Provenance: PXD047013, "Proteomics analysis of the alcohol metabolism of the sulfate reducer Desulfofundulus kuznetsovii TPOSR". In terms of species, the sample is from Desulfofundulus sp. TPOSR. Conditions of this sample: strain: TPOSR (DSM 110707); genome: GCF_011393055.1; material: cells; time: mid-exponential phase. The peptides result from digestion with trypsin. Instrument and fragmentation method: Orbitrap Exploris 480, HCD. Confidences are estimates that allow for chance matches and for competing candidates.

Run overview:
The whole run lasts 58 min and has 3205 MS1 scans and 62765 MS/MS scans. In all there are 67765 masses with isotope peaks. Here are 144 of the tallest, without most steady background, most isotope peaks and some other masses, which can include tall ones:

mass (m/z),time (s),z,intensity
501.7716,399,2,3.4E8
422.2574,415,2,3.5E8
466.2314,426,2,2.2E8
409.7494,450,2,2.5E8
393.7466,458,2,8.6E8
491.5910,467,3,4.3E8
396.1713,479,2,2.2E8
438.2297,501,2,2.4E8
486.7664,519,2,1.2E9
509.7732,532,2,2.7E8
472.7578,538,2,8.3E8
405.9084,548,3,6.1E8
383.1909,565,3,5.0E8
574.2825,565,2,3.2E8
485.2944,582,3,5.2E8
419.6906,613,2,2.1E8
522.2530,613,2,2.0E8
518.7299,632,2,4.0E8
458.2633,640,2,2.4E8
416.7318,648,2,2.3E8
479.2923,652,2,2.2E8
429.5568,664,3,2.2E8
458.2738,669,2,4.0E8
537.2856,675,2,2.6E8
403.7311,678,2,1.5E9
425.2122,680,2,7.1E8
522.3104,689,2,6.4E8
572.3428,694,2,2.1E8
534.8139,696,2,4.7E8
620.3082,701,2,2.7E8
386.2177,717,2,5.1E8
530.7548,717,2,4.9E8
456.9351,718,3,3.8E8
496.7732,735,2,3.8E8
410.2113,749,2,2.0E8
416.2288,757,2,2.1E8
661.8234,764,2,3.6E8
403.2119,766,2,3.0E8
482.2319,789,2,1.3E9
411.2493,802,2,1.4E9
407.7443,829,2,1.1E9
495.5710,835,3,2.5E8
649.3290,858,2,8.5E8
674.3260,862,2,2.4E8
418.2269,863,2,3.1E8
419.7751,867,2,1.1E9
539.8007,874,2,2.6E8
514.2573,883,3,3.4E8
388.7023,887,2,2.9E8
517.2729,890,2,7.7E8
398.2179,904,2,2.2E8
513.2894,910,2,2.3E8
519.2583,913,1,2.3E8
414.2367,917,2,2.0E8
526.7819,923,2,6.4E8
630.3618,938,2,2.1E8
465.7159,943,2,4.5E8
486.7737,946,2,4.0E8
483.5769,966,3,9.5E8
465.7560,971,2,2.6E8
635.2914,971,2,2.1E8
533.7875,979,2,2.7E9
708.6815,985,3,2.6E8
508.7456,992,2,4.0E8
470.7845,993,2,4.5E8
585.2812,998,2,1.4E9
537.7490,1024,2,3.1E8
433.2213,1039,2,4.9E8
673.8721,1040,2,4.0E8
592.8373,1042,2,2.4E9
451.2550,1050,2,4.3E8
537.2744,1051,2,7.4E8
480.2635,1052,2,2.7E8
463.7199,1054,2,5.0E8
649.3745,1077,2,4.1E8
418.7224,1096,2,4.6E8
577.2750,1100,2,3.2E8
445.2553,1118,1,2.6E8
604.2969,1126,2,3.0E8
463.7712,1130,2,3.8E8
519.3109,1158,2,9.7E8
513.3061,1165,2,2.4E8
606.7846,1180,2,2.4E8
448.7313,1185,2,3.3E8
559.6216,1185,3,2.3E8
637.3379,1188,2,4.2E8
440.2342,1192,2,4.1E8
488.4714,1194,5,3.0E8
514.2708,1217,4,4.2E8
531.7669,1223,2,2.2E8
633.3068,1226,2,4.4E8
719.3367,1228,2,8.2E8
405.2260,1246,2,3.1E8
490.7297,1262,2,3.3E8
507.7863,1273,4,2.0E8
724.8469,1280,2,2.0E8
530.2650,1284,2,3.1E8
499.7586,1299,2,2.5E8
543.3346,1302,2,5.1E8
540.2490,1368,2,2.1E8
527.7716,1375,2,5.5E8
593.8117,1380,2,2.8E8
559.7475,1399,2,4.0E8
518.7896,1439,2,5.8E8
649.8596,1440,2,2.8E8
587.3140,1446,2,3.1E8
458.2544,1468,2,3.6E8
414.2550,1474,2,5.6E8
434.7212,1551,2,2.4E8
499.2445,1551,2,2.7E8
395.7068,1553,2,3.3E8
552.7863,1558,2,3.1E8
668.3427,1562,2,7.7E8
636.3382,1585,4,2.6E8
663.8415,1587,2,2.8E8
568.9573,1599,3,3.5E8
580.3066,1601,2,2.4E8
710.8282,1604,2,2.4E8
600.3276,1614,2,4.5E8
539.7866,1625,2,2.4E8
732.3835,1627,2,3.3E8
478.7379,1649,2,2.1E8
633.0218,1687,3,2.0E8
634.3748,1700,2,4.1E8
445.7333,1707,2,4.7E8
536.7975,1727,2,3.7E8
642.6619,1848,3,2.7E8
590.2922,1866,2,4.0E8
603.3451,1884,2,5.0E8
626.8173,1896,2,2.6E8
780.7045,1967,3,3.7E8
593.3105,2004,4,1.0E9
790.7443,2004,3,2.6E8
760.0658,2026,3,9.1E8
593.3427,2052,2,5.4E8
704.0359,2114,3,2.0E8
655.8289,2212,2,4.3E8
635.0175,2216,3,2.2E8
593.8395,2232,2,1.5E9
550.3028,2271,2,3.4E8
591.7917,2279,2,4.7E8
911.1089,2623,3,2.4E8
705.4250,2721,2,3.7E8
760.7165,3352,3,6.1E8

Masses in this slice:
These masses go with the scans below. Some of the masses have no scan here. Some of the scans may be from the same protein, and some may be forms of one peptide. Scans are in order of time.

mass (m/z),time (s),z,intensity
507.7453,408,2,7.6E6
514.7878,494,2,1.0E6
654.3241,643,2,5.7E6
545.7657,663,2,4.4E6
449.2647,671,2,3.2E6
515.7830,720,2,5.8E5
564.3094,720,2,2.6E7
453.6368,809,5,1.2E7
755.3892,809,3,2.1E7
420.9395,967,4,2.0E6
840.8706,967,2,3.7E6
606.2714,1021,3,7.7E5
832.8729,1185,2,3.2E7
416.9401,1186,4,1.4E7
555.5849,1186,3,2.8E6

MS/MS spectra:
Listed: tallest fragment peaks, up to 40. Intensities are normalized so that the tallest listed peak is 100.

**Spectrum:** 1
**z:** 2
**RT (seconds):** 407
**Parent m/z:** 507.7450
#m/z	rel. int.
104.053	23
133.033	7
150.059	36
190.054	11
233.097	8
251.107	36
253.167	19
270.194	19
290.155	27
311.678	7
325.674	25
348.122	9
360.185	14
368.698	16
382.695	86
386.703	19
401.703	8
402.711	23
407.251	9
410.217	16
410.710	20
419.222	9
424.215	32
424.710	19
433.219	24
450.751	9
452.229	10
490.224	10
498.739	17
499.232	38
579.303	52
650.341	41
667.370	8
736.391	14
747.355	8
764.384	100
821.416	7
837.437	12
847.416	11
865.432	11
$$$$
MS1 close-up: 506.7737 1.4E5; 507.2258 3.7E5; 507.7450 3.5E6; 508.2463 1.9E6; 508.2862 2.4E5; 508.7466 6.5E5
Ion assignments:
104.053 → imm(M)
150.059 → y1
233.097 → y2-18
251.107 → y2
253.167 → b2-17
270.194 → b2
290.155 → b5^2
325.674 → b6^2
348.122 → y3-17
382.695 → b7^2
407.251 → b3
424.215 → b8-18^2
424.710 → b8-17^2
433.219 → b8^2
498.739 → prec-18^2
499.232 → prec-17^2
579.303 → b5
650.341 → b6
736.391 → a7
747.355 → b7-17
764.384 → b7
837.437 → a8
847.416 → b8-18
865.432 → b8
Best candidate: LRHGDANTM
Conf.: 99%

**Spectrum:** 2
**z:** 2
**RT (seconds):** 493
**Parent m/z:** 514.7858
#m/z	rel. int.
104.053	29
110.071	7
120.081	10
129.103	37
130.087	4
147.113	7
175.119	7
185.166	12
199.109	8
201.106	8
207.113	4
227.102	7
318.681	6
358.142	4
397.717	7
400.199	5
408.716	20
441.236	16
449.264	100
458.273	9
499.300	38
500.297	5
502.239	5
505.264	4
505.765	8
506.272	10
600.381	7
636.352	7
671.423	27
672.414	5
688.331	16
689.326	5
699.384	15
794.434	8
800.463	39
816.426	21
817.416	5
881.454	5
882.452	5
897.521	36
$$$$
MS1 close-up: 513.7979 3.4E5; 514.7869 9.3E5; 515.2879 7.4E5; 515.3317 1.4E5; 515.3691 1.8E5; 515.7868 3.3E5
Ion assignments:
104.053 → imm(M)
129.103 → y1-18
130.087 → y1-17
147.113 → y1
199.109 → internal PE-28
201.106 → a2
227.102 → internal PE
358.142 → b3
449.264 → y8^2
506.272 → prec-17^2
600.381 → y5
671.423 → y6
800.463 → y7
882.452 → b8
897.521 → y8
Best candidate: MPEATRPVK
Conf.: 99%

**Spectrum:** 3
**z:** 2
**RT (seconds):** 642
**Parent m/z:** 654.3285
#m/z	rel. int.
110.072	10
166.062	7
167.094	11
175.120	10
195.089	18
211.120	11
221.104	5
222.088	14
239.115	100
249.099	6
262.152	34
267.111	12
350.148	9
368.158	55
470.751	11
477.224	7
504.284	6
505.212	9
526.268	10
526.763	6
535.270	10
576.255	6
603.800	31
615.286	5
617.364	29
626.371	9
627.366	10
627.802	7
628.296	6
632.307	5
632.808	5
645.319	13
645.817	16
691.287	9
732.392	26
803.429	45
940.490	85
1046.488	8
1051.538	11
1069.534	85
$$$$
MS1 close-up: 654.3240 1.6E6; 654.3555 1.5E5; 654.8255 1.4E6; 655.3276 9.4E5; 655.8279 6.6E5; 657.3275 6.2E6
Ion assignments:
110.072 → imm(H)
175.120 → y1
211.120 → a2
221.104 → b2-18
239.115 → b2
249.099 → internal HE-18
262.152 → y2
267.111 → internal HE
350.148 → b3-18
368.158 → b3
470.751 → y8^2
504.284 → y4
526.268 → y9-18^2
535.270 → y9^2
576.255 → b5
603.800 → y10^2
617.364 → y5
645.319 → prec-18^2
645.817 → prec-17^2
691.287 → b6
732.392 → y6
803.429 → y7
940.490 → y8
1046.488 → b9
1069.534 → y9
Best candidate: THEHADLLESR
Conf.: 90%

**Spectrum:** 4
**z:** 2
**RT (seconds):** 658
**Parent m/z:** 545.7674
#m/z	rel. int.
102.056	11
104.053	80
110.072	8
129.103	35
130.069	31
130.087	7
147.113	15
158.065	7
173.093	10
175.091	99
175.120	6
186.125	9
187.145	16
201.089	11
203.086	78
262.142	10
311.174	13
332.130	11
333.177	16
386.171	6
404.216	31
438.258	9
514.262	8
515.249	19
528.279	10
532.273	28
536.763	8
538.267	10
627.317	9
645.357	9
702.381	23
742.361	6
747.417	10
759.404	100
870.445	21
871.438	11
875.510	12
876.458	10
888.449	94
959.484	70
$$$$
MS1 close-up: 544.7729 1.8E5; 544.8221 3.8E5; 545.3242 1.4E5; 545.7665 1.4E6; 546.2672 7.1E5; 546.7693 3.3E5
Ion assignments:
102.056 → imm(E)
104.053 → imm(M)
129.103 → y1-18
130.087 → y1-17
147.113 → y1
173.093 → internal AE-28
175.091 → a2
201.089 → internal AE
203.086 → b2
262.142 → y2
332.130 → b3
333.177 → y3
386.171 → internal QAAD
404.216 → y4
514.262 → y5-18
515.249 → y5-17
532.273 → y5
536.763 → prec-18^2
645.357 → y6
702.381 → y7
759.404 → y8
870.445 → y9-18
888.449 → y9
959.484 → y10
Best candidate: MAEGGIQAADK
Conf.: 99%

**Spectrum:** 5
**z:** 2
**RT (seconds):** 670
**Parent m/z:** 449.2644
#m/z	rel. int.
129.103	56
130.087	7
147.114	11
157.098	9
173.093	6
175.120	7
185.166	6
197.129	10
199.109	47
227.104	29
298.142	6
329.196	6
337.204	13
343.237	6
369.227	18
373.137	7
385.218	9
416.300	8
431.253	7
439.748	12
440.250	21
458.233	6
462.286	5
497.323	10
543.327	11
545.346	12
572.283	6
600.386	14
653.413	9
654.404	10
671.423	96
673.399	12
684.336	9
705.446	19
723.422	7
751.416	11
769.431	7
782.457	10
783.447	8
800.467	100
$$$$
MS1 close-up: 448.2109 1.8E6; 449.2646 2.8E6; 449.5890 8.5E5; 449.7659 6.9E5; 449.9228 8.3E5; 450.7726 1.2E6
Compared with scan 2, the neutral mass is about 131.04 Da lighter. Shared peaks include scan 2's y1, y5, y6 and y7. Moved by the same mass: scan 2's b3 to 227.104 (b2 here), b8 to 751.416 (b7 here).
Ion assignments:
129.103 → y1-18
130.087 → y1-17
147.114 → y1
173.093 → internal AT
197.129 → internal PV
199.109 → a2
227.104 → b2
298.142 → b3
329.196 → internal ATR
343.237 → y3
600.386 → y5
653.413 → y6-18
671.423 → y6
723.422 → a7
751.416 → b7
782.457 → y7-18
783.447 → y7-17
800.467 → y7
Best candidate: PEATRPVK
Conf.: 99%

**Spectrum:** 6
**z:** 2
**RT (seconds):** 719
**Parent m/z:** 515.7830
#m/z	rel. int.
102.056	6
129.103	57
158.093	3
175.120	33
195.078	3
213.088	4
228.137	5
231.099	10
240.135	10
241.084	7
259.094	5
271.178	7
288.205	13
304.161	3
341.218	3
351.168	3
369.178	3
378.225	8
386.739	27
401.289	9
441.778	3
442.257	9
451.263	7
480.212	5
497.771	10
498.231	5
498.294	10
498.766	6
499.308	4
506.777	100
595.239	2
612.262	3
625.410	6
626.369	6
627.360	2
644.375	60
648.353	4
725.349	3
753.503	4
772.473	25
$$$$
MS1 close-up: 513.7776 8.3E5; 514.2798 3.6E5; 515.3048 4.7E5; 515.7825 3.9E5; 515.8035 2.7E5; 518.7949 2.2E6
Ion assignments:
102.056 → a1
158.093 → y1-17
175.120 → y1
228.137 → internal NL
231.099 → a2
241.084 → b2-18
259.094 → b2
271.178 → y2-17
288.205 → y2
341.218 → internal NLL
369.178 → b3-18
378.225 → y6-17^2
386.739 → y6^2
401.289 → y3
442.257 → y7-18^2
451.263 → y7^2
506.777 → prec-18^2
612.262 → b5-18
626.369 → y5-18
644.375 → y5
725.349 → b6-18
772.473 → y6
Best candidate: EEKENLLR
Conf.: 99%

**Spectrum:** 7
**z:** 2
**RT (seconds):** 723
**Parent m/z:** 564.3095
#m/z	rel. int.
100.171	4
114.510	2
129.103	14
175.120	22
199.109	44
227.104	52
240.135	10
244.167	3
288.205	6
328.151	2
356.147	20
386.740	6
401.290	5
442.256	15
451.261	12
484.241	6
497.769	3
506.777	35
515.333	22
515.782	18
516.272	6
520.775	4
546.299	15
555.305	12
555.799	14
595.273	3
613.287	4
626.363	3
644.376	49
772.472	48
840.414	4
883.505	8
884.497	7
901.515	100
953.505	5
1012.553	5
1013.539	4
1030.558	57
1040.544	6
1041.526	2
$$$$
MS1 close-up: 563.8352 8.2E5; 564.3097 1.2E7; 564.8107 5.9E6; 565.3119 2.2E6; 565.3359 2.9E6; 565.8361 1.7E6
Relative to scan 6, the neutral mass is about 97.05 Da heavier. The two peak together, so the shorter may have broken off the longer in the ion source. The peaks in common include scan 6's y1, y2, y3, y5, y6, y6^2 and y7^2. Moved by the same mass: that scan's b2 to 356.147 (b3 here).
Ion assignments:
175.120 → y1
199.109 → a2
227.104 → b2
288.205 → y2
328.151 → a3
356.147 → b3
386.740 → y6^2
401.290 → y3
442.256 → y7-18^2
451.261 → y7^2
484.241 → b4
506.777 → y8-18^2
515.333 → y4
515.782 → y8^2
555.305 → prec-18^2
555.799 → prec-17^2
595.273 → b5-18
613.287 → b5
626.363 → y5-18
644.376 → y5
772.472 → y6
840.414 → b7
883.505 → y7-18
901.515 → y7
953.505 → b8
1012.553 → y8-18
1013.539 → y8-17
1030.558 → y8
Best candidate: PEEKENLLR
Conf.: 99%

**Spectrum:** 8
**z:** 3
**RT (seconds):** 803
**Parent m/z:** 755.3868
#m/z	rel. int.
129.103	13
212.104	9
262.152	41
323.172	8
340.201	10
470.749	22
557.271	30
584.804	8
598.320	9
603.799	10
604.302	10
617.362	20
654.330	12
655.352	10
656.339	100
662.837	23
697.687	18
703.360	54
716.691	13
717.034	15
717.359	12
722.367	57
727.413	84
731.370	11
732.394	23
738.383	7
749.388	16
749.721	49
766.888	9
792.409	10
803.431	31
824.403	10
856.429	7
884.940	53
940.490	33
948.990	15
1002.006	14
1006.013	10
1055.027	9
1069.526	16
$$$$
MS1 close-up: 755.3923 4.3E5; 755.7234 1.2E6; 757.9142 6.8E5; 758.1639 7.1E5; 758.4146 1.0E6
Relative to scan 3, this peptide measures about 956.50 Da heavier. The peaks in common include that scan's y2, y5, y6, y7, y8, y8^2, y9 and y10^2.
Ion assignments:
129.103 → a2
212.104 → internal PN
262.152 → y2
340.201 → internal PNK
470.749 → y8^2
598.320 → b11^2
603.799 → y10^2
604.302 → y10^2 M+1
617.362 → y5
654.330 → y11^2
662.837 → b12^2
703.360 → y18^3
722.367 → b13-18^2
731.370 → b13^2
732.394 → y6
749.388 → prec-18^3
749.721 → prec-17^3
766.888 → b14^2
803.431 → y7
824.403 → b15^2
856.429 → y14^2
884.940 → y15^2
940.490 → y8
948.990 → y16^2
1002.006 → b18^2
1006.013 → y17^2
1069.526 → y9
Best candidate: VGPNKGEKFTHEHADLLESR
Conf.: 99%

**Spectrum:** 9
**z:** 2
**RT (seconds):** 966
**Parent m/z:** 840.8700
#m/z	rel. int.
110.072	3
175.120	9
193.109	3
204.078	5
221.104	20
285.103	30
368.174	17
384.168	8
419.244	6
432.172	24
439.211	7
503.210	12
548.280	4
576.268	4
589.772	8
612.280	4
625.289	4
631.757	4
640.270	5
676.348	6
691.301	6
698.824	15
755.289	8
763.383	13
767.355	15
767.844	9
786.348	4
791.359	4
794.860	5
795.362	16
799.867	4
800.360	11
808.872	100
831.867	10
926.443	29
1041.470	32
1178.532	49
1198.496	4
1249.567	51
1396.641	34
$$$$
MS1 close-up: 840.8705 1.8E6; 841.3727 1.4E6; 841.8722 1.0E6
Ion assignments:
110.072 → imm(H)
175.120 → y1
221.104 → b2-64
285.103 → b2
368.174 → b3-64
419.244 → y3
432.172 → b3
439.211 → b4-64
503.210 → b4
576.268 → b5-64
589.772 → y10^2
625.289 → y11^2
631.757 → b11^2
640.270 → b5
676.348 → y6
691.301 → b6-64
698.824 → y12^2
755.289 → b6
763.383 → y7
767.355 → y13^2
808.872 → prec-64^2
831.867 → prec-18^2
926.443 → y8
1041.470 → y9
1178.532 → y10
1198.496 → b11-64
1249.567 → y11
1396.641 → y12
Best candidate: M(+15.99)HFAHDYSGAEIMR
Conf.: 99%

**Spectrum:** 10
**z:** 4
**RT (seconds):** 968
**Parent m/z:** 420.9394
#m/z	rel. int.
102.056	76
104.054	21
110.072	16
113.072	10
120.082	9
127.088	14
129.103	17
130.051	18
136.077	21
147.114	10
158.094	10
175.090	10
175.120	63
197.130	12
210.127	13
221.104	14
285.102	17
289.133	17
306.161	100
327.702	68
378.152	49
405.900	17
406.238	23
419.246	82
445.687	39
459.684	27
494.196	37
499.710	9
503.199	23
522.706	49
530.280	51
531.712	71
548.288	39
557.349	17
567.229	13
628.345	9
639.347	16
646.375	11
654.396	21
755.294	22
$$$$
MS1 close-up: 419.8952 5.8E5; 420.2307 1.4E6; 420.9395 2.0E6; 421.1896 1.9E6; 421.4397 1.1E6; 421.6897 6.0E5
The same neutral mass as scan 9, in a different charge state and at about the same time. Shared peaks include scan 9's b2, b6, y1 and y3.
Ion assignments:
102.056 → imm(E)
104.054 → imm(M)
110.072 → imm(H)
120.082 → imm(F)
136.077 → imm(Y)
158.094 → y1-17
175.120 → y1
210.127 → y3^2
221.104 → b2-64
285.102 → b2
289.133 → y2-17
306.161 → y2
378.152 → b6^2
419.246 → y3
459.684 → b7^2
494.196 → b8-18^2
522.706 → b9-18^2
530.280 → y4-18
531.712 → b9^2
548.288 → y4
567.229 → b10^2
755.294 → b6
Best candidate: M(+15.99)HFAHDYSGAEIMR
Conf.: 99%

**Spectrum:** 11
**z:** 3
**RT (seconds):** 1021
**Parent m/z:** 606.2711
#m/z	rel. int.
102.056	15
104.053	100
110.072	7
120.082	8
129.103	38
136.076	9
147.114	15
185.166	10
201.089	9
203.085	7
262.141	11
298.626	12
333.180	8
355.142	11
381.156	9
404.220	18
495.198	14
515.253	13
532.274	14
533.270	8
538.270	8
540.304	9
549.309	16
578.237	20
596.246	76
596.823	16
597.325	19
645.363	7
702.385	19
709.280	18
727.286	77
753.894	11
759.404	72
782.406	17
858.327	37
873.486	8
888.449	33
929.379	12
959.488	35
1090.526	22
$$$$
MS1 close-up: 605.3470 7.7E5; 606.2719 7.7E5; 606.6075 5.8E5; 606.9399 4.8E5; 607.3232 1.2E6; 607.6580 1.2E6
Compared with scan 4, this peptide measures about 726.27 Da heavier. The peaks in common include scan 4's y3, y4, y5, y6, y7, y8, y9 and y10.
Ion assignments:
102.056 → imm(E)
104.053 → imm(M)
110.072 → imm(H)
129.103 → y1-18
147.114 → y1
201.089 → internal AE
203.085 → internal MA
262.141 → y2
298.626 → b6^2
333.180 → y3
355.142 → b7-18^2
381.156 → b4
404.220 → y4
495.198 → b5
515.253 → y5-17
532.274 → y5
578.237 → b6-18
596.246 → b6
645.363 → y6
702.385 → y7
709.280 → b7-18
727.286 → b7
759.404 → y8
858.327 → b8
888.449 → y9
929.379 → b9
959.488 → y10
1090.526 → y11
Best candidate: HGDANTMMAEGGIQAADK
Conf.: 99%

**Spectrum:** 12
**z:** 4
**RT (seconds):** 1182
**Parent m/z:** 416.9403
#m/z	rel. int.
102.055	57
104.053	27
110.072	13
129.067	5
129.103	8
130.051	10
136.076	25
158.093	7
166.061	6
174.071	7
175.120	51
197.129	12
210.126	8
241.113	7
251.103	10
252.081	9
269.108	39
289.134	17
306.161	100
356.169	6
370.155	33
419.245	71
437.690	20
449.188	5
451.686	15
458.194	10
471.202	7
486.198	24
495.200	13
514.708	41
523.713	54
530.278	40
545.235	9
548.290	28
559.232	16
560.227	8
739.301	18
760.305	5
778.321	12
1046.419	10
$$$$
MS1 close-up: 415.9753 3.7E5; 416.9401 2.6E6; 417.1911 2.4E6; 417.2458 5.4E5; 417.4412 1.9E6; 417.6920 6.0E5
Compared with scan 9, this peptide measures about 15.99 Da lighter. Shared peaks include that scan's y1 and y3. Moved by the same mass: that scan's b2 to 269.108, b6 to 739.301.
Ion assignments:
102.055 → imm(E)
104.053 → imm(M)
110.072 → imm(H)
129.067 → internal GA
136.076 → imm(Y)
158.093 → y1-17
175.120 → y1
210.126 → y3^2
241.113 → a2
251.103 → internal YS
269.108 → b2
289.134 → y2-17
306.161 → y2
370.155 → b6^2
419.245 → y3
451.686 → b7^2
471.202 → internal FAHD
486.198 → b8-18^2
495.200 → b8^2
514.708 → b9-18^2
523.713 → b9^2
530.278 → y4-18
548.290 → y4
559.232 → b10^2
739.301 → b6
1046.419 → b9
Best candidate: MHFAHDYSGAEIMR
Conf.: 99%

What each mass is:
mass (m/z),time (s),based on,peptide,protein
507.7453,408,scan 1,LRHGDANTM,Succinate dehydrogenase / fumarate reductase flavoprotein subunit (A0A1M6L904)
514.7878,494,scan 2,MPEATRPVK,Succinate dehydrogenase / fumarate reductase flavoprotein subunit (A0A1M6L904)
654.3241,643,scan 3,THEHADLLESR,Succinate dehydrogenase / fumarate reductase flavoprotein subunit (A0A1M6L904)
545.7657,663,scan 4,MAEGGIQAADK,Succinate dehydrogenase / fumarate reductase flavoprotein subunit (A0A1M6L904)
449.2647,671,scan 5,PEATRPVK,Succinate dehydrogenase / fumarate reductase flavoprotein subunit (A0A1M6L904)
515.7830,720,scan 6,EEKENLLR,Succinate dehydrogenase / fumarate reductase flavoprotein subunit (A0A1M6L904)
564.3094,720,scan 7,PEEKENLLR,Succinate dehydrogenase / fumarate reductase flavoprotein subunit (A0A1M6L904)
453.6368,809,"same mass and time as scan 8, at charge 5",VGPNKGEKFTHEHADLLESR,Succinate dehydrogenase / fumarate reductase flavoprotein subunit (A0A1M6L904)
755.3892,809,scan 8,VGPNKGEKFTHEHADLLESR,Succinate dehydrogenase / fumarate reductase flavoprotein subunit (A0A1M6L904)
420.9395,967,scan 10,M(+15.99)HFAHDYSGAEIMR,Succinate dehydrogenase / fumarate reductase flavoprotein subunit (A0A1M6L904)
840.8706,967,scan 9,M(+15.99)HFAHDYSGAEIMR,Succinate dehydrogenase / fumarate reductase flavoprotein subunit (A0A1M6L904)
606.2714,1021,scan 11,HGDANTMMAEGGIQAADK,Succinate dehydrogenase / fumarate reductase flavoprotein subunit (A0A1M6L904)
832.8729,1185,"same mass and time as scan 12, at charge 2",MHFAHDYSGAEIMR,Succinate dehydrogenase / fumarate reductase flavoprotein subunit (A0A1M6L904)
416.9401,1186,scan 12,MHFAHDYSGAEIMR,Succinate dehydrogenase / fumarate reductase flavoprotein subunit (A0A1M6L904)
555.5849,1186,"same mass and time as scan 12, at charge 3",MHFAHDYSGAEIMR,Succinate dehydrogenase / fumarate reductase flavoprotein subunit (A0A1M6L904)

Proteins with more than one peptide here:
- Scans 1, 2, 3, 4, 5, 6, 7, 8, 9, 10, 11 and 12: 10 peptides of Succinate dehydrogenase / fumarate reductase flavoprotein subunit (SAMN02745219_03089, A0A1M6L904, Desulfofundulus thermosubterraneus). These scans cover residues 30-38, 45-73, 121-140 and 207-220 of its 533 residues.